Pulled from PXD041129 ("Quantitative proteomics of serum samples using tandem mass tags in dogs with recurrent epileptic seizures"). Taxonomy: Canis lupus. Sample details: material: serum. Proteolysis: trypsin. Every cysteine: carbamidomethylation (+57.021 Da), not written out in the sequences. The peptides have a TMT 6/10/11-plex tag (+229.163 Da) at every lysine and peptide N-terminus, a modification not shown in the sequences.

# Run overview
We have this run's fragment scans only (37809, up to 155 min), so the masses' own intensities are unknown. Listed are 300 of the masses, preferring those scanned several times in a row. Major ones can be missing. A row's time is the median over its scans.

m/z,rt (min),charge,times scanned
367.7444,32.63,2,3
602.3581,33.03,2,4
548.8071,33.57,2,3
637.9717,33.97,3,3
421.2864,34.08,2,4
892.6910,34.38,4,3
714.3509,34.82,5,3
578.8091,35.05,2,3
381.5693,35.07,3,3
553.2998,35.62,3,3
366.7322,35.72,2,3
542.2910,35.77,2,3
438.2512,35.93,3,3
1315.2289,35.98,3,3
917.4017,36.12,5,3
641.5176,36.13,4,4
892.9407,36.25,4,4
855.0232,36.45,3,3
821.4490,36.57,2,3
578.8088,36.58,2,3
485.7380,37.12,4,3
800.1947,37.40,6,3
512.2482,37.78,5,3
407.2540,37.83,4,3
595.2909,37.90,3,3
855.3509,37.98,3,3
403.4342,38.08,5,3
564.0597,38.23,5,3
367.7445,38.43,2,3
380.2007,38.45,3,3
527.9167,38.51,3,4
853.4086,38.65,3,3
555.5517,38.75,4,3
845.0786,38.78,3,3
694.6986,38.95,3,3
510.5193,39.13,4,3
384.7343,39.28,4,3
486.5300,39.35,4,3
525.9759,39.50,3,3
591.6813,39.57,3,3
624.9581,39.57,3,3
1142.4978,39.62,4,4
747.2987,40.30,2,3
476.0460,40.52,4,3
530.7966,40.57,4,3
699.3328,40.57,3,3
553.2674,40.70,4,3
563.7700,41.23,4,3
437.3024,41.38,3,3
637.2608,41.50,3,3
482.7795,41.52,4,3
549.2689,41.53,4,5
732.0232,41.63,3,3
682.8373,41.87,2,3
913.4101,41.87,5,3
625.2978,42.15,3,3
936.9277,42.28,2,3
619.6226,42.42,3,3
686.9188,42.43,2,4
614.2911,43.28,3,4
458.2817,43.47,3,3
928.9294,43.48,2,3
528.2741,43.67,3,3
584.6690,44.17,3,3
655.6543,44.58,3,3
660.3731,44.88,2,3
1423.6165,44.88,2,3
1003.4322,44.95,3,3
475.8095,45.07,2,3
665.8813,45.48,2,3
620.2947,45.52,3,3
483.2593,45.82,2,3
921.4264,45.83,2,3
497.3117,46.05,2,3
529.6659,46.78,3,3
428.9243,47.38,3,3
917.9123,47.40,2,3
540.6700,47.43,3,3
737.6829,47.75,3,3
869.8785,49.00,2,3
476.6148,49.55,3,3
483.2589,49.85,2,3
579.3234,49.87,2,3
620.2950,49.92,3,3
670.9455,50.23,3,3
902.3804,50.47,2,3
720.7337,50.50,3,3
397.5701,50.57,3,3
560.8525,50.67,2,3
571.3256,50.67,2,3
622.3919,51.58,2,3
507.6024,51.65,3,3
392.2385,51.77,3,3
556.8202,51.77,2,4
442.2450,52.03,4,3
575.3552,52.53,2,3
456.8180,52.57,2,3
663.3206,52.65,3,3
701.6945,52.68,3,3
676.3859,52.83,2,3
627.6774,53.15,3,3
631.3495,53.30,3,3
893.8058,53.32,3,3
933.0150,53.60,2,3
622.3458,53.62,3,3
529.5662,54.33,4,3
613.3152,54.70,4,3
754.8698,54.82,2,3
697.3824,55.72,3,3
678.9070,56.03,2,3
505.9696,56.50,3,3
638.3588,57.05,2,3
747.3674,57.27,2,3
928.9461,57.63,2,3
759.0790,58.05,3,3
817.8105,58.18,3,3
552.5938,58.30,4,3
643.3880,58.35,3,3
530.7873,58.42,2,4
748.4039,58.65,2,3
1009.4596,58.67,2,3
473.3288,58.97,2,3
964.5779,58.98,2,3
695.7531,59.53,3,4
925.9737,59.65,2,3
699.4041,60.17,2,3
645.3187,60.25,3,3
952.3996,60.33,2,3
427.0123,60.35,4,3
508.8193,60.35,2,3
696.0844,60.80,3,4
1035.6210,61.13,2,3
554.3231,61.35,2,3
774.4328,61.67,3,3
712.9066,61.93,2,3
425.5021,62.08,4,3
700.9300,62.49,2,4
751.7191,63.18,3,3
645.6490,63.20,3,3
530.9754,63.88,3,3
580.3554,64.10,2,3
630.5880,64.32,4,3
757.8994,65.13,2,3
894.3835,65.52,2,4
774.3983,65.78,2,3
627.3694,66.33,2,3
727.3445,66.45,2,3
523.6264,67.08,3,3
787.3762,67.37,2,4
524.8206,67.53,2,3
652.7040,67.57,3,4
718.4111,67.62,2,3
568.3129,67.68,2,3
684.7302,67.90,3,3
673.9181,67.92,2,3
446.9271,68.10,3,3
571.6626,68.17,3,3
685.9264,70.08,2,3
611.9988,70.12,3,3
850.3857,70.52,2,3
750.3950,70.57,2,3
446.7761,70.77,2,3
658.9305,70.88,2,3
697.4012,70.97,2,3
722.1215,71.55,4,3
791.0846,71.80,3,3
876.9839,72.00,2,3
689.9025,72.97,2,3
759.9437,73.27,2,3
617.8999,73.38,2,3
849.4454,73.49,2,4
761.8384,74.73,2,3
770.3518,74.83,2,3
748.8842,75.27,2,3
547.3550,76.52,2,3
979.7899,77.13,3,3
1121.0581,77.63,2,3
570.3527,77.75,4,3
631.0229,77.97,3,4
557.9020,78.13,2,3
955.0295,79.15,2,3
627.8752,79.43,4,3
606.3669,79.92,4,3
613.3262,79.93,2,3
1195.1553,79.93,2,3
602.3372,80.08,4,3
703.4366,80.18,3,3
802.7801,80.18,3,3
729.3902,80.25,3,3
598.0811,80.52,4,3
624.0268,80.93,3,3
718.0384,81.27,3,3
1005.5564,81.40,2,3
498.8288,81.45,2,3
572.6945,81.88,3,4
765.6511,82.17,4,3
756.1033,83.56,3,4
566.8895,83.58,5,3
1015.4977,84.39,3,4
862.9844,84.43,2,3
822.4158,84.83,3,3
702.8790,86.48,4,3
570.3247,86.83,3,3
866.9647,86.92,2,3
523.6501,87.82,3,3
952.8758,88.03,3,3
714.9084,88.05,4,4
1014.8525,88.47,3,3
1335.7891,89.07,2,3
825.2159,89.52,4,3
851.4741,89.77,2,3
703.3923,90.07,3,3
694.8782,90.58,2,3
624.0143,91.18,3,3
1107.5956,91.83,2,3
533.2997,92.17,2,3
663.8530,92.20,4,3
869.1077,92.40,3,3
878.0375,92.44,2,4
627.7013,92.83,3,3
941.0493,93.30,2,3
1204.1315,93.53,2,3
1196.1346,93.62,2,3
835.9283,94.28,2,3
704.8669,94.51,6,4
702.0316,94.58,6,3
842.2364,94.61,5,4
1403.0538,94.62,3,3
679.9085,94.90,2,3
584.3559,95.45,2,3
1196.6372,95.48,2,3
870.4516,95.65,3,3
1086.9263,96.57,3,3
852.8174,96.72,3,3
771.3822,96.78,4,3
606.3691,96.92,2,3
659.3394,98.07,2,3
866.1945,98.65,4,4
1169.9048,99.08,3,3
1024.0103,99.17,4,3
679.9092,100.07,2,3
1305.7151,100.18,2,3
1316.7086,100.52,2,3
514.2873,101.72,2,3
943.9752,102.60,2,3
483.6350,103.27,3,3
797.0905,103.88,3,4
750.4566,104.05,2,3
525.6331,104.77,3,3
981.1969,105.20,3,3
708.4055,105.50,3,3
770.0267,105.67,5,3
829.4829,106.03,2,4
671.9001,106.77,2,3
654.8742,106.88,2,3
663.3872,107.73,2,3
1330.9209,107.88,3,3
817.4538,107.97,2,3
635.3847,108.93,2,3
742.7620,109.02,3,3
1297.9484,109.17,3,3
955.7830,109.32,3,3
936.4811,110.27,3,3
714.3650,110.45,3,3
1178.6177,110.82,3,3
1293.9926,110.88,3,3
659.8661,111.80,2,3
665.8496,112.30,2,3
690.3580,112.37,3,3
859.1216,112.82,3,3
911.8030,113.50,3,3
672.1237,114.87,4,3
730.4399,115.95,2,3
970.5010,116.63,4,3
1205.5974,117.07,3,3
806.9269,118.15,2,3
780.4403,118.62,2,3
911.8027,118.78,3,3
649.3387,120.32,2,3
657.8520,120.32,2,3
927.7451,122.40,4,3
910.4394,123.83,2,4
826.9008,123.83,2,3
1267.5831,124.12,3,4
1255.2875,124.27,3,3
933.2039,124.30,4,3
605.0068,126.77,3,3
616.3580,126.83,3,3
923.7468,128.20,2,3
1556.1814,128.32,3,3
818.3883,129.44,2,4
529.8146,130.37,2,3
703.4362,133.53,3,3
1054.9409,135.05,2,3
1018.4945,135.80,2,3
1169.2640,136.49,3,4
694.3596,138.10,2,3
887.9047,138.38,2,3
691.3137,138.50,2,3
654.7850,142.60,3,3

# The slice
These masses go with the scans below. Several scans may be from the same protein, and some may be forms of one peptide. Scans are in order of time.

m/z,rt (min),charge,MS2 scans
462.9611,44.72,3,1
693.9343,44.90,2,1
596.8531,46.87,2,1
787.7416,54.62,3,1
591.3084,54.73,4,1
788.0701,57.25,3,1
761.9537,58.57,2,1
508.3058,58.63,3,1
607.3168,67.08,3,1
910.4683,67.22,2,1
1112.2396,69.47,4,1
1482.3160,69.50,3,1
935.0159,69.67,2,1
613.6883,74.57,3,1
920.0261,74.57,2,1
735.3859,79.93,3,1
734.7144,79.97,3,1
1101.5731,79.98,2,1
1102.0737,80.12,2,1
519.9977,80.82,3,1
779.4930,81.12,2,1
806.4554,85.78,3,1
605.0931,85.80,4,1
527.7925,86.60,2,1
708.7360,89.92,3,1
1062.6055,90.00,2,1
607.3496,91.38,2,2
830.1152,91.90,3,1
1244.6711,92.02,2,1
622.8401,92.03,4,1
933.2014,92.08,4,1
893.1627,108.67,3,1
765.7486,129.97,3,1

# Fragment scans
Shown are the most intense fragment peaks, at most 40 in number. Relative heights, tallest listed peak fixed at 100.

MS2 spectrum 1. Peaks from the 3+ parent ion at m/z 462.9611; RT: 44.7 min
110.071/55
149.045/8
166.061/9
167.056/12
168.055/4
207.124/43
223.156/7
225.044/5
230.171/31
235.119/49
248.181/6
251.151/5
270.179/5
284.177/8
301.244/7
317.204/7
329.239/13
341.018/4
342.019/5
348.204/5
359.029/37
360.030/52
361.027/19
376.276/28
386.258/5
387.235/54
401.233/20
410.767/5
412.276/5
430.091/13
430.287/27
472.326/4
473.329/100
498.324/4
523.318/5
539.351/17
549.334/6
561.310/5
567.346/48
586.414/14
Fragment ions: y1 +K 376.276, y2 +P 473.329, y3 +L 586.414, y5 2+ +PH 410.767, b1 +V 329.239, b2 +T 430.287, b3 +H 567.346, b3 2+ 284.177, b5 2+ +PH 401.233, b2-H2O 412.276, b3-H2O 549.334, a1 301.244, a3 539.351, int HP-CO 207.124, int HL-CO 223.156, int HP 235.119, int HL 251.151, int PHL 348.204, immonium H 110.071, tag ion 230.171
Peptide call: VTHPHLPK
Estimated confidence: 0.99

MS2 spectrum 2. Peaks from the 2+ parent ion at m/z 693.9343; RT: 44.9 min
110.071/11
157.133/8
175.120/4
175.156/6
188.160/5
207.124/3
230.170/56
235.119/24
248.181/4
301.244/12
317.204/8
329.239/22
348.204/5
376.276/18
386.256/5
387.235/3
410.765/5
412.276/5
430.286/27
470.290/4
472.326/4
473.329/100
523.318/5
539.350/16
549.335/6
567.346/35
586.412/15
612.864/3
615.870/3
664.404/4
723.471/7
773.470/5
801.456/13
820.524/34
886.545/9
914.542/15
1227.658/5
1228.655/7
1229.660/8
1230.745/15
The same neutral mass as scan 1, in a different charge state and at about the same time. The peaks in common include that scan's b1, b2, b3, y1, y2, y3 and y5 2+.
Fragment ions: y1 +K 376.276, y2 +P 473.329, y3 +L 586.412, y4 +H 723.471, y5 +P 820.524, y5 2+ 410.765, b1 +V 329.239, b2 +T 430.286, b3 +H 567.346, b4 +P 664.404, b5 +H 801.456, b6 +L 914.542, b2-H2O 412.276, b3-H2O 549.335, a1 301.244, a3 539.350, a6 886.545, int HP-CO 207.124, int HP 235.119, int PHL 348.204, immonium H 110.071, tag ion 230.170
Peptide call: VTHPHLPK
Estimated confidence: 0.99

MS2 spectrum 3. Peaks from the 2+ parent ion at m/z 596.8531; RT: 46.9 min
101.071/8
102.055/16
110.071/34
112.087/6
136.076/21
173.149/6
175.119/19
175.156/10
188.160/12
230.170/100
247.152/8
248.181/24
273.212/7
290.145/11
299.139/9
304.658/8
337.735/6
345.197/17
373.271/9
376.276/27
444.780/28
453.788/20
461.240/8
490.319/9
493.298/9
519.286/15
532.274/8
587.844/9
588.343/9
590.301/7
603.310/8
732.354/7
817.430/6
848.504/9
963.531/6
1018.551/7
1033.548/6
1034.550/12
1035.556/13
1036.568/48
Fragment ions: y1 +K 376.276, y2 +N 490.319, y6 848.504, b1 +D 345.197, b4 +TGS 590.301, b6 +LN 817.430, precursor-H2O 2+ 587.844, precursor-NH3 2+ 588.343, tag ion 230.170
Peptide call: DTGSLNK
Estimated confidence: 0.98

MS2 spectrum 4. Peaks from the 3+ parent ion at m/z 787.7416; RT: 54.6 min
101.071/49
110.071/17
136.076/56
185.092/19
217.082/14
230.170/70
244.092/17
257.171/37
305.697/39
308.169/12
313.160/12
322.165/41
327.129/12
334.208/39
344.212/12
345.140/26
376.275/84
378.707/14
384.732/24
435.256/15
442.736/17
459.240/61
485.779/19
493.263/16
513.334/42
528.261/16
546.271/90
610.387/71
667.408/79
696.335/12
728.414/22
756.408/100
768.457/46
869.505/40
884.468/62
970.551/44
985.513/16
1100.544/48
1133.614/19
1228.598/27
Fragment ions: y1 +K 376.275, y2 +H 513.334, y2 2+ 257.171, y3 +P 610.387, y3 2+ 305.697, y4 +G 667.408, y4 2+ 334.208, y5 +T 768.457, y5 2+ 384.732, y6 +T 869.505, y6 2+ 435.256, y7 +T 970.551, y7 2+ 485.779, y8 +Y 1133.614, b1 +N 344.212, b2 +D 459.240, b3 +S 546.271, b5 +PI 756.408, b6 +Q 884.468, b7 +T 985.513, b8 +D 1100.544, b9 +Q 1228.598, b3-H2O 528.261, a5 728.414, int SP 185.092, int TD 217.082, int DQ 244.092, int QTD-H2O 327.129, int QTD 345.140, immonium Q 101.071, immonium H 110.071, immonium Y 136.076, tag ion 230.170
Peptide call: NDSPIQTDQYTTTGPHK
Estimated confidence: 0.99

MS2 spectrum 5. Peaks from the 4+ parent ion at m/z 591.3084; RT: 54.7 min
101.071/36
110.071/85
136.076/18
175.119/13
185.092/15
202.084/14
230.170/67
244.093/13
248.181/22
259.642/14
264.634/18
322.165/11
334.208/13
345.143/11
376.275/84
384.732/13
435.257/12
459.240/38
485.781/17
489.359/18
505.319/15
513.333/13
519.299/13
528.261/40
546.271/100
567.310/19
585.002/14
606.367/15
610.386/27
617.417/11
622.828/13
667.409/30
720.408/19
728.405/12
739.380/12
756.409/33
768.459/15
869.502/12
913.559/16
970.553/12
Fragment ions: y1 +K 376.275, y2 +H 513.333, y3 +P 610.386, y4 +G 667.409, y4 2+ 334.208, y5 +T 768.459, y5 2+ 384.732, y6 +T 869.502, y6 2+ 435.257, y7 +T 970.553, y7 2+ 485.781, y8 2+ +Y 567.310, y11 2+ +TDQ 739.380, b2 +ND 459.240, b3 +S 546.271, b5 +PI 756.409, y9-NH3 2+ 622.828, b3-H2O 528.261, int SP 185.092, int DQ 244.093, int QTD 345.143, immonium Q 101.071, immonium H 110.071, immonium Y 136.076, tag ion 230.170
Peptide call: NDSPIQTDQYTTTGPHK as its M+1 isotope
Estimated confidence: 0.99

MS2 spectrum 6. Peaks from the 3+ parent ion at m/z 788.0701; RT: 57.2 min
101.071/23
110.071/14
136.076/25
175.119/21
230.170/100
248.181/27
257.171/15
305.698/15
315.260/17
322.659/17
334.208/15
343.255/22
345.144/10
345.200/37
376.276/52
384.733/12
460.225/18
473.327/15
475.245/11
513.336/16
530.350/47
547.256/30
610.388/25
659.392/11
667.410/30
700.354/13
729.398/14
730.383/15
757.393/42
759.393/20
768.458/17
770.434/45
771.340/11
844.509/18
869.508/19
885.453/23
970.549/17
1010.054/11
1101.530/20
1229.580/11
Against scan 4, this peptide measures about 0.99 Da heavier. Shared peaks include that scan's y3, y3 2+, y4, y4 2+, y5, y5 2+, y6 and y7. Moved by the same mass: scan 4's b1 to 345.200, b2 to 460.225, b3 to 547.256, b5 to 757.393, b6 to 885.453.
Fragment ions: y1 +K 376.276, y2 +H 513.336, y2 2+ 257.171, y3 +P 610.388, y3 2+ 305.698, y4 +G 667.410, y4 2+ 334.208, y5 +T 768.458, y5 2+ 384.733, y6 +T 869.508, y7 +T 970.549, b1 +N[Deamidated] 345.200, b2 +D 460.225, b3 +S 547.256, b5 +PI 757.393, b6 +Q 885.453, b8 +TD 1101.530, b9 +Q 1229.580, a5 729.398, immonium Q 101.071, immonium H 110.071, immonium Y 136.076, tag ion 230.170
Peptide call: N[Deamidated]DSPIQTDQYTTTGPHK
Estimated confidence: 0.99

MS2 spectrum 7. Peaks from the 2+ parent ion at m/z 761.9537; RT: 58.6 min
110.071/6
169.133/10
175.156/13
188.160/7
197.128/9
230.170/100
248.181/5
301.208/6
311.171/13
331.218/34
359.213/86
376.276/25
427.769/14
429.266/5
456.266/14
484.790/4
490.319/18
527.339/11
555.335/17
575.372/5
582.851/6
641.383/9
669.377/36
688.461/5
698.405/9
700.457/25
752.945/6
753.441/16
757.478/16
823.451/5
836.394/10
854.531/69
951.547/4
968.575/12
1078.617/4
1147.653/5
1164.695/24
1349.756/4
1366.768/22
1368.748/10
Fragment ions: y1 +K 376.276, y2 +N 490.319, y4 +PL 700.457, y5 +G 757.478, y6 +P 854.531, y6 2+ 427.769, y7 +N 968.575, y7 2+ 484.790, y9 +PV 1164.695, y9 2+ 582.851, b1 +E 359.213, b2 +P 456.266, b3 +V 555.335, b4 +N 669.377, b6 +PG 823.451, y7-NH3 951.547, a1 331.218, a3 527.339, a4 641.383, precursor-H2O 2+ 752.945, precursor-NH3 2+ 753.441, int PV-CO 169.133, int PV 197.128, int PVN 311.171, tag ion 230.170
Peptide call: EPVNPGPLNK
Estimated confidence: 0.99

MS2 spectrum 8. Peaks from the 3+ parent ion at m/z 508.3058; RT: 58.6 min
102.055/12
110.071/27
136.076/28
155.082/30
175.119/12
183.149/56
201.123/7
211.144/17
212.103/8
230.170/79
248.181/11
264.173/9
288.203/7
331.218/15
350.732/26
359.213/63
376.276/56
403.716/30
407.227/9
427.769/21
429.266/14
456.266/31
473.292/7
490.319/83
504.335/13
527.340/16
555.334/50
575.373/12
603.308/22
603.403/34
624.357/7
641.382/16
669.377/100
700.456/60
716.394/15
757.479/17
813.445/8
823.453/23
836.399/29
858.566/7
The same neutral mass as scan 7, at another charge and at about the same time. The peaks in common include scan 7's b3, b4, b6, y1, y2, y4, y5 and y6 2+.
Fragment ions: y1 +K 376.276, y2 +N 490.319, y3 +L 603.403, y4 +P 700.456, y4 2+ 350.732, y5 +G 757.479, y6 2+ +P 427.769, b1 +E 359.213, b2 +P 456.266, b3 +V 555.334, b4 +N 669.377, b6 +PG 823.453, y2-NH3 473.292, a1 331.218, a3 527.340, a4 641.382, int PG 155.082, int PL-CO 183.149, int PL 211.144, int NP 212.103, immonium E 102.055, tag ion 230.170
Peptide call: EPVNPGPLNK
Estimated confidence: 0.99

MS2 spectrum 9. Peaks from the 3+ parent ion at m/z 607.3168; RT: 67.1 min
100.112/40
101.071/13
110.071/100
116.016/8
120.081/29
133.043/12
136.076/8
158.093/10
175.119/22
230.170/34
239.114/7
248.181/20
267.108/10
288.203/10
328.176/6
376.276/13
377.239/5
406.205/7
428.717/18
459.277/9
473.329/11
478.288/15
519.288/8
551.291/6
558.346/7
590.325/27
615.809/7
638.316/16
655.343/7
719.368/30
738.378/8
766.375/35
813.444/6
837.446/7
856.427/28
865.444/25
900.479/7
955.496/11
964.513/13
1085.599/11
Fragment ions: y1 +R 175.119, y4 +SGS 406.205, y5 +L 519.288, y6 +A 590.325, y7 +E 719.368, y8 +H 856.427, y8 2+ 428.717, y9 +V 955.496, b1 +F 377.239, b2 +T 478.288, b3 +C 638.316, b4 +Q 766.375, b5 +V 865.444, b6 +V 964.513, b7 2+ +H 551.291, b8 2+ +E 615.809, y1-NH3 158.093, a4 738.378, a5 837.446, int HE-CO 239.114, int HE 267.108, immonium Q 101.071, immonium H 110.071, immonium F 120.081, immonium C(cam) 133.043, tag ion 230.170
Peptide call: FTCQVVHEALSGSR
Estimated confidence: 0.99

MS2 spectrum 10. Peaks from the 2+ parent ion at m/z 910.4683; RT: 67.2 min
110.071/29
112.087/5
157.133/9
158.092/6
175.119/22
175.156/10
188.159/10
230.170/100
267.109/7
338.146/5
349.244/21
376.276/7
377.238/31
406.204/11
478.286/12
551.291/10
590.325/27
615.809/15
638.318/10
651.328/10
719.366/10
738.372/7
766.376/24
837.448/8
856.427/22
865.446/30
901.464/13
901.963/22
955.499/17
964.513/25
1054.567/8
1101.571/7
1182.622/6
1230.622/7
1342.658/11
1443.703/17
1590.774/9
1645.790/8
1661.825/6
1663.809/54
Same neutral mass as scan 9, at another charge and at about the same time. Shared peaks include scan 9's b7 2+, b8 2+, y1, y4, y6, y7, y8 and y9.
Fragment ions: y1 +R 175.119, y4 +SGS 406.204, y6 +AL 590.325, y7 +E 719.366, y8 +H 856.427, y9 +V 955.499, y10 +V 1054.567, y11 +Q 1182.622, y12 +C 1342.658, y13 +T 1443.703, b1 +F 377.238, b2 +T 478.286, b3 +C 638.318, b4 +Q 766.376, b5 +V 865.446, b6 +V 964.513, b7 +H 1101.571, b7 2+ 551.291, b8 +E 1230.622, b8 2+ 615.809, b9 2+ +A 651.328, y1-NH3 158.092, a1 349.244, a5 837.448, precursor-H2O 2+ 901.464, precursor-NH3 2+ 901.963, int HE 267.109, int HEA 338.146, immonium H 110.071, immonium R-NH3 112.087, tag ion 230.170
Peptide call: FTCQVVHEALSGSR
Estimated confidence: 0.99

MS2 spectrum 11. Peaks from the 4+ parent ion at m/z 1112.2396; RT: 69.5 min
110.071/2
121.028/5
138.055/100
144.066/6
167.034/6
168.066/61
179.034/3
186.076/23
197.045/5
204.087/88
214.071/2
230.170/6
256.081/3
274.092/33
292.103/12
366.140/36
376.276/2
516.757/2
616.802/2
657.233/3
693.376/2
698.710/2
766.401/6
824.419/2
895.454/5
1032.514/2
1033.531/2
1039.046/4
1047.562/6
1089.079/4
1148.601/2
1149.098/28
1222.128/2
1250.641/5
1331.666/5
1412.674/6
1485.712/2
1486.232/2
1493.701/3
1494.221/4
Fragment ions: y1 +K 376.276, b5 824.419, b6 +A 895.454, b7 +H 1032.514, b7 2+ 516.757, b9 2+ +AE 616.802, ox HexNAc fragment 138.055, ox HexNAc fragment 144.066, ox HexNAc-2H2O 168.066, ox HexNAc-H2O 186.076, ox HexNAc 204.087, ox NeuAc-H2O 274.092, ox NeuAc 292.103, ox HexHexNAc 366.140, ox HexHexNAcNeuAc 657.233, Y0 3+ 698.710, Y1 3+ 766.401, Y0 2+ 1047.562, Y1 2+ 1149.098, Y1+Fuc 2+ 1222.128, Y2 2+ 1250.641, Y3 2+ 1331.666, immonium H 110.071, tag ion 230.170
Peptide call: FTCSVAHAESTAIN[Glycan:HexNAc4Hex5Fuc1NeuAc2]K as its M+1 isotope
Estimated confidence: 0.90

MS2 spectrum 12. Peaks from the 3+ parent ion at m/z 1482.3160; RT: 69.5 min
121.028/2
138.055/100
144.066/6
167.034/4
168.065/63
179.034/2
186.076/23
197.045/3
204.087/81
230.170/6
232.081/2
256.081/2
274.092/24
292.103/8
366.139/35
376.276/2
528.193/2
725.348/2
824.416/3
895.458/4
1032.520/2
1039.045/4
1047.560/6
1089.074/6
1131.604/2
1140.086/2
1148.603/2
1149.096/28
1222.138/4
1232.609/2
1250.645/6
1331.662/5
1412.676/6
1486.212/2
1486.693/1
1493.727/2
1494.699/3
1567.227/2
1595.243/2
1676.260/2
Fragment ions: y1 +K 376.276, b4 725.348, b5 +V 824.416, b6 +A 895.458, b7 +H 1032.520, b9 +AE 1232.609, ox HexNAc fragment 138.055, ox HexNAc fragment 144.066, ox HexNAc-2H2O 168.065, ox HexNAc-H2O 186.076, ox HexNAc 204.087, ox NeuAc-H2O 274.092, ox NeuAc 292.103, ox HexHexNAc 366.139, ox Hex2HexNAc 528.193, Y0 2+ 1047.560, Y1 2+ 1149.096, Y1+Fuc 2+ 1222.138, Y2 2+ 1250.645, Y3 2+ 1331.662, Y4 2+ 1412.676, Y5 2+ 1493.727, tag ion 230.170
Peptide call: FTCSVAHAESTAIN[Glycan:HexNAc4Hex5Fuc1NeuAc2]K
Estimated confidence: 0.90

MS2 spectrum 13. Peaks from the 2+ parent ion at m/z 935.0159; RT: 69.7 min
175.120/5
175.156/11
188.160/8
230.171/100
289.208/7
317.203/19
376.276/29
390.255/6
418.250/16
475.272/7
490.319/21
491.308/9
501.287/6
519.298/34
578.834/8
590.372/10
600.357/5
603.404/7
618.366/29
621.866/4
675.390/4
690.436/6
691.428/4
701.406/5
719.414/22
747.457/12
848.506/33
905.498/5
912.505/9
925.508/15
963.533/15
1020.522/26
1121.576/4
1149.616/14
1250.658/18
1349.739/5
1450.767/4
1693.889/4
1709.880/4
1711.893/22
Fragment ions: y1 +K 376.276, y2 +N 490.319, y3 +L 603.404, y4 +S 690.436, y5 +G 747.457, y6 +T 848.506, y7 +D 963.533, y8 +W 1149.616, y9 +T 1250.658, y10 +V 1349.739, y11 +T 1450.767, b1 +S 317.203, b2 +T 418.250, b3 +T 519.298, b4 +V 618.366, b5 +T 719.414, b6 +W 905.498, b7 +D 1020.522, b8 +T 1121.576, b3-H2O 501.287, b4-H2O 600.357, b5-H2O 701.406, a1 289.208, a2 390.255, a3 491.308, a4 590.372, precursor-H2O 2+ 925.508, tag ion 230.171
Peptide call: STTVTWDTGSLNK as its M+1 isotope
Estimated confidence: 0.99

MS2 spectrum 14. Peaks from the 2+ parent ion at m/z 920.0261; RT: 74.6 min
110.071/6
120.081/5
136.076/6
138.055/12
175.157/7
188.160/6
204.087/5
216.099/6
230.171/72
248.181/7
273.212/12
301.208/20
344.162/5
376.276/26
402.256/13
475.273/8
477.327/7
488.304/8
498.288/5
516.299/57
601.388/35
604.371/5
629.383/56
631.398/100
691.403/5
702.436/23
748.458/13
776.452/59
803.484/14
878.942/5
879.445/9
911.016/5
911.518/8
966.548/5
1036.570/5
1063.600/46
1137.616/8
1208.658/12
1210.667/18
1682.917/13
Fragment ions: y1 +K 376.276, y2 +T 477.327, y4 +PG 631.398, y5 +A 702.436, y6 +T 803.484, y7 +Y 966.548, y8 +P 1063.600, y9 +F 1210.667, b1 +A 301.208, b2 +T 402.256, b3 +N 516.299, b4 +I 629.383, b5 +F 776.452, b7 +PY 1036.570, b8 +T 1137.616, b9 +A 1208.658, b3-H2O 498.288, a1 273.212, a3 488.304, a4 601.388, a5 748.458, precursor-H2O 2+ 911.016, precursor-NH3 2+ 911.518, int TN 216.099, immonium F 120.081, immonium Y 136.076, tag ion 230.171
Peptide call: ATNIFPYTAPGTK
Estimated confidence: 0.99

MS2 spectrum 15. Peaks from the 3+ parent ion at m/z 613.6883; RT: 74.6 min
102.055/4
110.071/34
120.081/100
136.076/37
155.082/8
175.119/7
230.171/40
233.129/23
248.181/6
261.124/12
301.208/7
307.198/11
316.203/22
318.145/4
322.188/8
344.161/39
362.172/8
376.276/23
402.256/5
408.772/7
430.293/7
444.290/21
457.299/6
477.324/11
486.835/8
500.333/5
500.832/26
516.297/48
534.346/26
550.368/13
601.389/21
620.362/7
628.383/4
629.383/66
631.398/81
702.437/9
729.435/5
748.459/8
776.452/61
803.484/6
Same neutral mass as scan 14, in a different charge state and at about the same time. Shared peaks include scan 14's b3, b4, b5, y1, y2, y4, y5 and y6.
Fragment ions: y1 +K 376.276, y2 +T 477.324, y3 +G 534.346, y4 +P 631.398, y4 2+ 316.203, y5 +A 702.437, y6 +T 803.484, b1 +A 301.208, b2 +T 402.256, b3 +N 516.297, b4 +I 629.383, b5 +F 776.452, y4-H2O 2+ 307.198, a4 601.389, a5 748.459, int PG 155.082, int PY-CO 233.129, int PY 261.124, int PYT-H2O 344.161, int PYT 362.172, immonium F 120.081, immonium Y 136.076, tag ion 230.171
Peptide call: ATNIFPYTAPGTK
Estimated confidence: 0.99

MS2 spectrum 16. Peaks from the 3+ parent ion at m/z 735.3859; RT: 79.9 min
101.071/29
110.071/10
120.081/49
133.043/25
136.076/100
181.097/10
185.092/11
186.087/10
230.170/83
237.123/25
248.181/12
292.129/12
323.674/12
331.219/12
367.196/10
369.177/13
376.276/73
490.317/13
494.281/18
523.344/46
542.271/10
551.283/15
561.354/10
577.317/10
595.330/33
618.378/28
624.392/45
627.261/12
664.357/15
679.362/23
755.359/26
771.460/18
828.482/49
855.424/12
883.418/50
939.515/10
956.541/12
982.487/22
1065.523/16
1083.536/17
Fragment ions: y1 +K 376.276, y2 +F 523.344, y3 +T 624.392, y4 +F 771.460, y5 +G 828.482, y6 +Q 956.541, b1 +T 331.219, b2 +Y 494.281, b3 +T 595.330, b4 +C 755.359, b5 +Q 883.418, b6 +V 982.487, b7 +T 1083.536, y6-NH3 939.515, b3-H2O 577.317, b7-H2O 1065.523, a5 855.424, int QG 186.087, int YQ 292.129, immonium Q 101.071, immonium F 120.081, immonium C(cam) 133.043, immonium Y 136.076, tag ion 230.170
Peptide call: TYTCQVTYQGFTFK as its M+2 isotope
Estimated confidence: 0.99

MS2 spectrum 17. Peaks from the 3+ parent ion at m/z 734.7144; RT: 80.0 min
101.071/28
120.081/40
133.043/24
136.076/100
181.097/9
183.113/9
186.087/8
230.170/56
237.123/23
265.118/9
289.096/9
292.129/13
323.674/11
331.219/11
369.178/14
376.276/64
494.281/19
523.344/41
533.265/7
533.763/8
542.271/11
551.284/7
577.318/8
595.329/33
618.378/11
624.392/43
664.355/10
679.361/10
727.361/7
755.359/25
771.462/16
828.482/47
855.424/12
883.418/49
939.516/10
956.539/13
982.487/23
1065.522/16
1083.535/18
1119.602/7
Fragment ions: y1 +K 376.276, y2 +F 523.344, y3 +T 624.392, y4 +F 771.462, y5 +G 828.482, y6 +Q 956.539, y7 +Y 1119.602, b1 +T 331.219, b2 +Y 494.281, b3 +T 595.329, b4 +C 755.359, b5 +Q 883.418, b6 +V 982.487, b7 +T 1083.535, y6-NH3 939.516, b3-H2O 577.318, b7-H2O 1065.522, a4 727.361, a5 855.424, int QG 186.087, int YT-CO 237.123, int YT 265.118, int CQ 289.096, int YQ 292.129, immonium Q 101.071, immonium F 120.081, immonium C(cam) 133.043, immonium Y 136.076, tag ion 230.170
Peptide call: TYTCQVTYQGFTFK
Estimated confidence: 0.99

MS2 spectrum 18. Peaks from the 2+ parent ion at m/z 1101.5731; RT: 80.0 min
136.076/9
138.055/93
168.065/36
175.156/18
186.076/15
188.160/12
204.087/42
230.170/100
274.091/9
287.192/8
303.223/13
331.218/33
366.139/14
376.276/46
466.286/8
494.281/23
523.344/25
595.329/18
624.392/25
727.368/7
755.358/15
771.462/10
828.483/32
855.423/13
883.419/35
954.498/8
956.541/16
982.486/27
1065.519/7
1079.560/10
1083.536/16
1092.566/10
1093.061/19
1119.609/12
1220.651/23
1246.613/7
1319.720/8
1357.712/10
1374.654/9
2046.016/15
Same neutral mass as scan 17, at another charge and at about the same time. Recurring here: scan 17's b7, y1, y2, y3, y4, y5, y6 and y7.
Fragment ions: y1 +K 376.276, y2 +F 523.344, y3 +T 624.392, y4 +F 771.462, y5 +G 828.483, y6 +Q 956.541, y7 +Y 1119.609, y8 +T 1220.651, y9 +V 1319.720, b1 +T 331.218, b2 +Y 494.281, b3 +T 595.329, b4 +C 755.358, b5 +Q 883.419, b6 +V 982.486, b7 +T 1083.536, b9 +YQ 1374.654, b7-H2O 1065.519, a1 303.223, a2 466.286, a4 727.368, a5 855.423, a6 954.498, precursor-H2O 2+ 1092.566, precursor-NH3 2+ 1093.061, immonium Y 136.076, tag ion 230.170
Peptide call: TYTCQVTYQGFTFK
Estimated confidence: 0.99

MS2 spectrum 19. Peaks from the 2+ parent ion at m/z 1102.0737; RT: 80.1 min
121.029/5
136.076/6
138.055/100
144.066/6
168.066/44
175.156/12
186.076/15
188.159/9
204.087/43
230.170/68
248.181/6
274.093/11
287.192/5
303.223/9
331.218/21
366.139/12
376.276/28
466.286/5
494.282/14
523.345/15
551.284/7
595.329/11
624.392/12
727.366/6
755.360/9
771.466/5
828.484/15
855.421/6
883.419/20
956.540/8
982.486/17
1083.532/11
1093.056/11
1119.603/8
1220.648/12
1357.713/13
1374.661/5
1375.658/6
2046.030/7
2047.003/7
Fragment ions: y1 +K 376.276, y2 +F 523.345, y3 +T 624.392, y4 +F 771.466, y5 +G 828.484, y6 +Q 956.540, y7 +Y 1119.603, y8 +T 1220.648, b1 +T 331.218, b2 +Y 494.282, b3 +T 595.329, b4 +C 755.360, b5 +Q 883.419, b6 +V 982.486, b7 +T 1083.532, b9 +YQ 1374.661, a1 303.223, a2 466.286, a4 727.366, a5 855.421, precursor-NH3 2+ 1093.056, immonium Y 136.076, tag ion 230.170, b9 isotope 1375.658
Peptide call: TYTCQVTYQGFTFK as its M+1 isotope
Estimated confidence: 0.99

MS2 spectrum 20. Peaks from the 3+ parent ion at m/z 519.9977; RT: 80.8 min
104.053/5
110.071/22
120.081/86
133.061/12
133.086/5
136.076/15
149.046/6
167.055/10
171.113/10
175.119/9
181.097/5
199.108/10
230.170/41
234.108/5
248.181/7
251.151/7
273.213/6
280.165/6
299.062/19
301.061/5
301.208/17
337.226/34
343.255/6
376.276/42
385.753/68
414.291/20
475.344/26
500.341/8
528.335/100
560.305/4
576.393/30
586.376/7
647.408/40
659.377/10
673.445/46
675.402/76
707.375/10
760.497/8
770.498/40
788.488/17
Fragment ions: y1 +K 376.276, y2 +V 475.344, y3 +T 576.393, y4 +P 673.445, y4 2+ 337.226, y5 +P 770.498, y5 2+ 385.753, b1 +A 301.208, b2 +L 414.291, b3 +N 528.335, b4 +F 675.402, b5 +I 788.488, a1 273.213, a3 500.341, a4 647.408, a5 760.497, int PT-CO 171.113, int PT-H2O 181.097, int PT 199.108, immonium F 120.081, tag ion 230.170
Peptide call: ALNFIPPTVK
Estimated confidence: 0.99

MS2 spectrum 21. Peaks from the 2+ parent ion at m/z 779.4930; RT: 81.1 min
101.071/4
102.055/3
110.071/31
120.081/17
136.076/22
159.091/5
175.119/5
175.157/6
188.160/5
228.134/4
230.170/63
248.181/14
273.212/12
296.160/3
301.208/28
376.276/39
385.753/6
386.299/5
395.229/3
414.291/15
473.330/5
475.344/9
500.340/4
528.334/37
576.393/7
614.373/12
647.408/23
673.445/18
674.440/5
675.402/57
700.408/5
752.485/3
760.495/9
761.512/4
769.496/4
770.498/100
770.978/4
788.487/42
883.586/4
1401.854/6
Same neutral mass as scan 20, in a different charge state and at about the same time. Shared peaks include that scan's b4, b5, y1, y2, y3, y4, y5 and y5 2+.
Fragment ions: y1 +K 376.276, y2 +V 475.344, y3 +T 576.393, y4 +P 673.445, y5 +P 770.498, y5 2+ 385.753, y6 +I 883.586, b1 +A 301.208, b2 +L 414.291, b3 +N 528.334, b4 +F 675.402, b5 +I 788.487, y5-H2O 752.485, a1 273.212, a2 386.299, a3 500.340, a4 647.408, a5 760.495, precursor-NH3 2+ 770.978, int LN 228.134, int PPT 296.160, int PPTV 395.229, immonium F 120.081, tag ion 230.170
Peptide call: ALNFIPPTVK
Estimated confidence: 0.99

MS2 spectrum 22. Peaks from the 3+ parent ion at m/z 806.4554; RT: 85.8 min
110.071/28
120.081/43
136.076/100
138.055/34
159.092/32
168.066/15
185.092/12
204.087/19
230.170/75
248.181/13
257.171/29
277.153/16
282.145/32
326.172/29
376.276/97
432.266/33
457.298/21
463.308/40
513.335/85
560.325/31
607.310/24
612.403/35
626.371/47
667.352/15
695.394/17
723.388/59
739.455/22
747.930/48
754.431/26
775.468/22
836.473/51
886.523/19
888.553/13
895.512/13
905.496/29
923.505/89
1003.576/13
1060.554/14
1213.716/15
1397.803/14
Fragment ions: y1 +K 376.276, y2 +H 513.335, y2 2+ 257.171, y3 +V 612.403, y4 +Y 775.468, y5 +L 888.553, y6 +D 1003.576, y8 +PL 1213.716, y10 +PS 1397.803, y11 2+ +P 747.930, b4 560.325, b5 +Y 723.388, b6 +L 836.473, b7 +S 923.505, b7-H2O 905.496, a5 695.394, a7 895.512, int SP 185.092, int YL 277.153, int SPP 282.145, int PLD 326.172, int PPSPLD 607.310, immonium H 110.071, immonium Y 136.076, tag ion 230.170
Peptide call: GVSSYLSPPSPLDLYVHK
Estimated confidence: 0.99
Probable second peptide in the scan: TTPPQLDEDGSYFLYSK, charge 3, m/z 807.09; its peaks: b2 432.266, y2 463.308, b4 626.371, y4 739.455, b5 754.431, y5 886.523

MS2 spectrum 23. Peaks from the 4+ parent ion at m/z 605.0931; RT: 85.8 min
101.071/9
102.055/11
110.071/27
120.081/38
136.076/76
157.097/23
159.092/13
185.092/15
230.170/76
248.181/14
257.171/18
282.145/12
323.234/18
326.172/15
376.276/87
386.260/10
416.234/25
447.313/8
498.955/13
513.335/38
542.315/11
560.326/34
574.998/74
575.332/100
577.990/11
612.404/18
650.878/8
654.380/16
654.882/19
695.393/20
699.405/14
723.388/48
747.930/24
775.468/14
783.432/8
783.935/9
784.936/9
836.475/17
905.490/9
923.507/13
Same neutral mass as scan 22, at another charge and at about the same time. Recurring here: that scan's b6, b7, y1, y2, y2 2+, y3, y4 and y11 2+.
Fragment ions: y1 +K 376.276, y2 +H 513.335, y2 2+ 257.171, y3 +V 612.404, y4 +Y 775.468, y9 2+ 650.878, y10 2+ +P 699.405, y11 2+ +P 747.930, y11 3+ 498.955, b2 +GV 386.260, b4 +SS 560.326, b5 +Y 723.388, b6 +L 836.475, b7 +S 923.507, b4-H2O 542.315, b7-H2O 905.490, a5 695.393, int SP-CO 157.097, int SP 185.092, int SPP 282.145, int PLD 326.172, immonium H 110.071, immonium Y 136.076, tag ion 230.170
Peptide call: GVSSYLSPPSPLDLYVHK
Estimated confidence: 0.99

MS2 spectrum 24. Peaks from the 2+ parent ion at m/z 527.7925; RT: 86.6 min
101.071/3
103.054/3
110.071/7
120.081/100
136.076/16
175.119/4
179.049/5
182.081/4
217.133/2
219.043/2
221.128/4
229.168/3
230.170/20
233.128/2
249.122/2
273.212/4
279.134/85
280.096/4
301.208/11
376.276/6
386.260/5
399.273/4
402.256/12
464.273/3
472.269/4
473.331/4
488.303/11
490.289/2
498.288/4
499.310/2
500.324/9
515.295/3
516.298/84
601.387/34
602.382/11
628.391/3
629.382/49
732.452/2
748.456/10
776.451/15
Compared with scan 14, the neutral mass is about 784.47 Da lighter. Shared peaks include scan 14's b1, b2, b3, b4 and b5. Shifted by that mass: that scan's y7 to 182.081 (y1 here), y8 to 279.134 (y2 here).
Fragment ions: y1 +Y 182.081, y2 +P 279.134, b1 +A 301.208, b2 +T 402.256, b3 +N 516.298, b4 +I 629.382, b5 +F 776.451, b3-H2O 498.288, a1 273.212, a3 488.303, a4 601.387, a5 748.456, immonium F 120.081, immonium Y 136.076, tag ion 230.170
Peptide call: ATNIFPY
Estimated confidence: 0.98

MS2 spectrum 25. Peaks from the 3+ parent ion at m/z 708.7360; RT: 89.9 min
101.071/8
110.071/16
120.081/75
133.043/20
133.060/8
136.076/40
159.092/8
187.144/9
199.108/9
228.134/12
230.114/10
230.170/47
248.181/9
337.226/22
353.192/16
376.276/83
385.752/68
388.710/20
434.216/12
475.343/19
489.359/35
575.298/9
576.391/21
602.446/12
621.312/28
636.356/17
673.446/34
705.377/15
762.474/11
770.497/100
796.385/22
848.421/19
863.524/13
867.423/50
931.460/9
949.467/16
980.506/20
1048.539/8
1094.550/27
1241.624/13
Compared with scan 21, the neutral mass is about 566.21 Da heavier. The peaks in common include scan 21's y1, y2, y3, y4, y5 and y5 2+. Moved by the same mass: that scan's b1 to 867.423 (b6 here), b2 to 980.506 (b7 here), b3 to 1094.550 (b8 here), b4 to 1241.624 (b9 here).
Fragment ions: y1 +K 376.276, y2 +V 475.343, y3 +T 576.391, y4 +P 673.446, y4 2+ 337.226, y5 +P 770.497, y5 2+ 385.752, b4 636.356, b5 +C 796.385, b6 +A 867.423, b7 +L 980.506, b8 +N 1094.550, b9 +F 1241.624, int PT 199.108, int LN 228.134, immonium F 120.081, immonium C(cam) 133.043, tag ion 230.170
Peptide call: TFSACALNFIPPTVK
Estimated confidence: 0.99

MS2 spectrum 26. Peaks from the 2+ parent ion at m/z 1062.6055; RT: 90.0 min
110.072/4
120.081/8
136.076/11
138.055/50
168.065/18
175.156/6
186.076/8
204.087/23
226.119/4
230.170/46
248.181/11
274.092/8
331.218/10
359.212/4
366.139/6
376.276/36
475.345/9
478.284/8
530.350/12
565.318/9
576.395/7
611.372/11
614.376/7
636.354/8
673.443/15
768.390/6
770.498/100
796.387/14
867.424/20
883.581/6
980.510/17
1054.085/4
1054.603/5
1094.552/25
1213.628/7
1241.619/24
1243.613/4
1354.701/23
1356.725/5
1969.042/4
The same neutral mass as scan 25, at another charge and at about the same time. Recurring here: scan 25's b7, b8, b9, y1, y2, y3, y4 and y5.
Fragment ions: y1 +K 376.276, y2 +V 475.345, y3 +T 576.395, y4 +P 673.443, y5 +P 770.498, y6 +I 883.581, b1 +T 331.218, b2 +F 478.284, b3 +S 565.318, b4 +A 636.354, b5 +C 796.387, b6 +A 867.424, b7 +L 980.510, b8 +N 1094.552, b9 +F 1241.619, b10 +I 1354.701, a5 768.390, a9 1213.628, precursor-NH3 2+ 1054.085, immonium F 120.081, tag ion 230.170
Peptide call: TFSACALNFIPPTVK
Estimated confidence: 0.99

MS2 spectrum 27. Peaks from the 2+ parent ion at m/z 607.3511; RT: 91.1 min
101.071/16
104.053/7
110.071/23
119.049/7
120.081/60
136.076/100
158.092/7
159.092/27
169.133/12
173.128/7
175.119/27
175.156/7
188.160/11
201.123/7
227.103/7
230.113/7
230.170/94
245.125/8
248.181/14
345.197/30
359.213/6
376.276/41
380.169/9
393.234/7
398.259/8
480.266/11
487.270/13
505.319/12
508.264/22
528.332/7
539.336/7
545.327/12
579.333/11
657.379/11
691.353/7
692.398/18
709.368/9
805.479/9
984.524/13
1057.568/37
Fragment ions: y1 +R 175.119, b2 +PA 398.259, b3 +F 545.327, b4 +F 692.398, b5 +I 805.479, y1-NH3 158.092, y2-NH3 245.125, immonium F 120.081, tag ion 230.170
Peptide call: PAFFIFSR
Estimated confidence: 0.80
Could also be: something else 0.20

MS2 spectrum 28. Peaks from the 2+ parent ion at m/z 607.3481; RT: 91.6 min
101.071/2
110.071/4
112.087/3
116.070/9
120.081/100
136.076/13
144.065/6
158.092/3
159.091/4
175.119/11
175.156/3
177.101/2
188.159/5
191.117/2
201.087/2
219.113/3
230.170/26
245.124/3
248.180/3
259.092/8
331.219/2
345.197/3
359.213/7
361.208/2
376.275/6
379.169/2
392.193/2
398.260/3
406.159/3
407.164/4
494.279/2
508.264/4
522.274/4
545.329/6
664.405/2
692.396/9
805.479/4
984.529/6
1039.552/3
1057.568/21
Fragment ions: y1 +R 175.119, b2 +PA 398.260, b3 +F 545.329, b4 +F 692.396, b5 +I 805.479, y1-NH3 158.092, y2-NH3 245.124, y3-NH3 392.193, a4 664.405, int AF-CO 191.117, int AF 219.113, immonium R-NH3 112.087, immonium F 120.081, tag ion 230.170
Peptide call: PAFFIFSR
Estimated confidence: 0.99

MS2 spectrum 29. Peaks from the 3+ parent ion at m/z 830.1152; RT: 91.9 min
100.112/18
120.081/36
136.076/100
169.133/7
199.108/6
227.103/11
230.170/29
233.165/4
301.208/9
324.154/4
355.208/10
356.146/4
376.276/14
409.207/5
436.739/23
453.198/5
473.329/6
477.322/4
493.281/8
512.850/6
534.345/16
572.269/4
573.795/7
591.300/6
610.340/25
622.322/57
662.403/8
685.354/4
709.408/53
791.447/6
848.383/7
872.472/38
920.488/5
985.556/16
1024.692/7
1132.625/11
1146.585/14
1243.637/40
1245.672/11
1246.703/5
Fragment ions: y1 +K 376.276, y2 +T 477.322, y3 +G 534.345, y4 +Q 662.403, y5 +E 791.447, y6 +E 920.488, y8 +PE 1146.585, y8 2+ 573.795, y9 +P 1243.637, y9 2+ 622.322, b1 +A 301.208, b4 +PPD 610.340, b5 +V 709.408, b6 +Y 872.472, b7 +L 985.556, b8 +F 1132.625, int PE-CO 199.108, int PE 227.103, int PPE 324.154, int PEE 356.146, int PPDV 409.207, int PPEE 453.198, int PPDVY 572.269, int PPDVYL 685.354, immonium F 120.081, immonium Y 136.076, tag ion 230.170
Peptide call: APPDVYLFLPPEEEQGTK
Estimated confidence: 0.99

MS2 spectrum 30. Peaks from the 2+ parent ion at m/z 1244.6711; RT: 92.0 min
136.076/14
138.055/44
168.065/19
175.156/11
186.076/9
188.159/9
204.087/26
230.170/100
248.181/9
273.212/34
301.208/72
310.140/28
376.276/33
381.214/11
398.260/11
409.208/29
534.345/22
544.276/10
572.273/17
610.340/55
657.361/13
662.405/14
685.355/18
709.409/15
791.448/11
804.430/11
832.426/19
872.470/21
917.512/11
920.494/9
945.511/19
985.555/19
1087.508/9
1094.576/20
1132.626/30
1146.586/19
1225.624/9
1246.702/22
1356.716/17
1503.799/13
Same neutral mass as scan 29, at another charge and at about the same time. Recurring here: scan 29's b7, b8, y1, y3, y4, y5, y6 and y8.
Fragment ions: y1 +K 376.276, y3 +GT 534.345, y4 +Q 662.405, y5 +E 791.448, y6 +E 920.494, y8 +PE 1146.586, y10 +LP 1356.716, y11 +F 1503.799, y17 2+ 1094.576, b1 +A 301.208, b2 +P 398.260, b4 +PD 610.340, b5 +V 709.409, b6 +Y 872.470, b7 +L 985.555, b8 +F 1132.626, y9-H2O 1225.624, a1 273.212, int PPD 310.140, int PPDV 409.208, int PPDVY 572.273, int PPDVYL 685.355, immonium Y 136.076, tag ion 230.170
Peptide call: APPDVYLFLPPEEEQGTK
Estimated confidence: 0.99

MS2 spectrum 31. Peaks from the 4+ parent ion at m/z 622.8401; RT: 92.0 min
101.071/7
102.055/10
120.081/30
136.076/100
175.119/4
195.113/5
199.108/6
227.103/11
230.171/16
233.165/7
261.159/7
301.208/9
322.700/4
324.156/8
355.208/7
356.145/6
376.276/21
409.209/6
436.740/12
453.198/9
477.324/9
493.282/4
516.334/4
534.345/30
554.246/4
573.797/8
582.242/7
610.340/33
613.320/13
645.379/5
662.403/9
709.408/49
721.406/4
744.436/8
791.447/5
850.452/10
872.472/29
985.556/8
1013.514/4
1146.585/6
Same neutral mass as scan 30, in a different charge state and at about the same time. Shared peaks include that scan's b5, b6, b7, y1, y3, y4, y5 and y8.
Fragment ions: y1 +K 376.276, y2 +T 477.324, y3 +G 534.345, y4 +Q 662.403, y5 +E 791.447, y8 +PEE 1146.585, y8 2+ 573.797, b1 +A 301.208, b4 +PPD 610.340, b5 +V 709.408, b6 +Y 872.472, b7 +L 985.556, y3-H2O 516.334, y4-NH3 645.379, y4-H2O 2+ 322.700, y9-H2O 2+ 613.320, int PP 195.113, int PE-CO 199.108, int PE 227.103, int LF-CO 233.165, int LF 261.159, int PPE 324.156, int PEE 356.145, int PPDV 409.209, int PPEE 453.198, int PPEEE 582.242, immonium Q 101.071, immonium E 102.055, immonium F 120.081, immonium Y 136.076, tag ion 230.171
Peptide call: APPDVYLFLPPEEEQGTK
Estimated confidence: 0.99

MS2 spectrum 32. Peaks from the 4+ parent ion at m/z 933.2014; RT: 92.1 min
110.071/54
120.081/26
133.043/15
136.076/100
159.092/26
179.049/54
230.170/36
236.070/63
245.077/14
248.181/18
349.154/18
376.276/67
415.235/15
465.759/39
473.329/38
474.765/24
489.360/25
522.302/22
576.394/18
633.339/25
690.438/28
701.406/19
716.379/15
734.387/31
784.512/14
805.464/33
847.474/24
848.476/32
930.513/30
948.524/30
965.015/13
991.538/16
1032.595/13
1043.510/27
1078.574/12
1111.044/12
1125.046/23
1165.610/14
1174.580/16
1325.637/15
Fragment ions: y1 +K 376.276, y2 +L 489.360, y3 +S 576.394, y4 +N 690.438, y5 +D 805.464, y6 +W 991.538, y7 +S 1078.574, y8 +S 1165.610, y9 +C 1325.637, b5 633.339, b6 +T 734.387, b7 +L 847.474, b8 +T 948.524, b6-H2O 716.379, b8-H2O 930.513, int ED 245.077, immonium C(cam) 133.043, immonium Y 136.076, immonium W 159.092, tag ion 230.170, b7 isotope 848.476
Peptide call: SGSTATLTISGLQAEDEADYYCSSWDNSLK as its M+2 isotope
Estimated confidence: 0.90

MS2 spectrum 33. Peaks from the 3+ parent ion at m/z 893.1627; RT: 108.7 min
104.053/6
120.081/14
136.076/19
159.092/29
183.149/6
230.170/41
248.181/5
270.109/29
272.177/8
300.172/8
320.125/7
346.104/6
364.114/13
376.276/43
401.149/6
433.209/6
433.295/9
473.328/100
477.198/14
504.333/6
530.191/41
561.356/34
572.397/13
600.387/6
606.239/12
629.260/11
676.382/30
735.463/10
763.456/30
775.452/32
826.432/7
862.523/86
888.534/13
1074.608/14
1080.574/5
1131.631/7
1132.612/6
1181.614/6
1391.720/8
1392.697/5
Fragment ions: y1 +K 376.276, y2 +Q 504.333, y3 +G 561.356, y4 +D 676.382, y5 +V 775.452, y6 +L 888.534, y7 +W 1074.608, b4 600.387, b5 +Y 763.456, b6 +V 862.523, b9 +PGD 1131.631, a4 572.397, a5 735.463, int PGD 270.109, int IW-CO 272.177, int IW 300.172, int PGDM 401.149, int PGDME 530.191, int PGDMEV 629.260, immonium M 104.053, immonium Y 136.076, immonium W 159.092, tag ion 230.170
Peptide call: LISGYVPGDMEVIWLVDGQK
Estimated confidence: 0.99

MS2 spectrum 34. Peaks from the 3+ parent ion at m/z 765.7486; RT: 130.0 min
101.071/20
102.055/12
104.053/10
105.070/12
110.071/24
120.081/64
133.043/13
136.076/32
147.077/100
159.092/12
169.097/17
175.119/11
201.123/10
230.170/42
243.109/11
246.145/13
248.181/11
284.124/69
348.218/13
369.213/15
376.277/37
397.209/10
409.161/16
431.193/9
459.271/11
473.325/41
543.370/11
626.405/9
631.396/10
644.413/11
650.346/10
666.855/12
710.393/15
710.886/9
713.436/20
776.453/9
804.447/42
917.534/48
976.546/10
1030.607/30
Fragment ions: y1 +Q 147.077, y2 +V 246.145, b3 +VTL 543.370, b4 +T 644.413, b5 +C 804.447, b6 +L 917.534, b7 +I 1030.607, b4-H2O 626.405, a5 776.453, int PAD 284.124, int PADI 397.209, int FPAD 431.193, immonium Q 101.071, immonium F 120.081, immonium C(cam) 133.043, tag ion 230.170
Peptide call: VTLTCLIQNFFPADISVQ
Estimated confidence: 0.90

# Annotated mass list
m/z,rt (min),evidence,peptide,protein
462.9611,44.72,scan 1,VTHPHLPK,Ig-like domain-containing protein (A0A8C0M3T0)
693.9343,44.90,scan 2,VTHPHLPK,Ig-like domain-containing protein (A0A8C0M3T0)
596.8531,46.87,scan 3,DTGSLNK,Ig-like domain-containing protein (A0A8C0M3T0)
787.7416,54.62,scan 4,NDSPIQTDQYTTTGPHK,Ig-like domain-containing protein (A0A8C0M3T0)
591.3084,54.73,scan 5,NDSPIQTDQYTTTGPHK as its M+1 isotope,Ig-like domain-containing protein (A0A8C0M3T0)
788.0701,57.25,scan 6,N[Deamidated]DSPIQTDQYTTTGPHK,Ig-like domain-containing protein (A0A8C0M3T0)
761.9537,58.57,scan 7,EPVNPGPLNK,Ig-like domain-containing protein (A0A8C0M3T0)
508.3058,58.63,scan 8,EPVNPGPLNK,Ig-like domain-containing protein (A0A8C0M3T0)
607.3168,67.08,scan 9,FTCQVVHEALSGSR,Ig-like domain-containing protein (A0A8C0M3T0)
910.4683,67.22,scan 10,FTCQVVHEALSGSR,Ig-like domain-containing protein (A0A8C0M3T0)
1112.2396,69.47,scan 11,FTCSVAHAESTAIN[Glycan:HexNAc4Hex5Fuc1NeuAc2]K as its M+1 isotope,Ig-like domain-containing protein (A0A8C0M3T0)
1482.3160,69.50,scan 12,FTCSVAHAESTAIN[Glycan:HexNAc4Hex5Fuc1NeuAc2]K,Ig-like domain-containing protein (A0A8C0M3T0)
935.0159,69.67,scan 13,STTVTWDTGSLNK as its M+1 isotope,Ig-like domain-containing protein (A0A8C0M3T0)
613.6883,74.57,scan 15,ATNIFPYTAPGTK,Ig-like domain-containing protein (A0A8C0M3T0)
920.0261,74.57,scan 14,ATNIFPYTAPGTK,Ig-like domain-containing protein (A0A8C0M3T0)
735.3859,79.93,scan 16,TYTCQVTYQGFTFK as its M+2 isotope,Ig-like domain-containing protein (A0A8C0M3T0)
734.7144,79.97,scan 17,TYTCQVTYQGFTFK,Ig-like domain-containing protein (A0A8C0M3T0)
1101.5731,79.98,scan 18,TYTCQVTYQGFTFK,Ig-like domain-containing protein (A0A8C0M3T0)
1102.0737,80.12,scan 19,TYTCQVTYQGFTFK as its M+1 isotope,Ig-like domain-containing protein (A0A8C0M3T0)
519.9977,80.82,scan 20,ALNFIPPTVK,Ig-like domain-containing protein (A0A8C0M3T0)
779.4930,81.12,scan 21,ALNFIPPTVK,Ig-like domain-containing protein (A0A8C0M3T0)
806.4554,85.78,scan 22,GVSSYLSPPSPLDLYVHK,Ig-like domain-containing protein (A0A8C0M3T0)
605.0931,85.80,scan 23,GVSSYLSPPSPLDLYVHK,Ig-like domain-containing protein (A0A8C0M3T0)
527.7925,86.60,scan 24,ATNIFPY,Ig-like domain-containing protein (A0A8C0M3T0)
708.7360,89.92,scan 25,TFSACALNFIPPTVK,Ig-like domain-containing protein (A0A8C0M3T0)
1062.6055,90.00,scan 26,TFSACALNFIPPTVK,Ig-like domain-containing protein (A0A8C0M3T0)
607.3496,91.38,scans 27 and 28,PAFFIFSR,Ig-like domain-containing protein (A0A8C0M3T0)
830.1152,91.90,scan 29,APPDVYLFLPPEEEQGTK,Ig-like domain-containing protein (A0A8C0M3T0)
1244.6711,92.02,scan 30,APPDVYLFLPPEEEQGTK,Ig-like domain-containing protein (A0A8C0M3T0)
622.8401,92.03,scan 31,APPDVYLFLPPEEEQGTK,Ig-like domain-containing protein (A0A8C0M3T0)
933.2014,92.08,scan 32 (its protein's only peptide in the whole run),SGSTATLTISGLQAEDEADYYCSSWDNSLK as its M+2 isotope,a variant or close relative of Ig-like domain-containing protein (A0A8C0NVK3) (rests on one peptide)
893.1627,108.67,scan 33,LISGYVPGDMEVIWLVDGQK,Ig-like domain-containing protein (A0A8C0M3T0)
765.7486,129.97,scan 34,VTLTCLIQNFFPADISVQ,Ig-like domain-containing protein (A0A8C0M3T0)

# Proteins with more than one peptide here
- Scans 1, 2, 3, 4, 5, 6, 7, 8, 9, 10, 11, 12, 13, 14, 15, 16, 17, 18, 19, 20, 21, 22, 23, 24, 25, 26, 28, 29, 30, 31, 33 and 34: 17 peptides of Ig-like domain-containing protein (A0A8C0M3T0). These scans cover residues 2-14, 47-76, 97-129, 152-165, 178-195, 222-231, 262-269, 283-300, 303-320, 324-340, 346-353 and 367-380 of its 499 residues. Scan 27 may belong here too.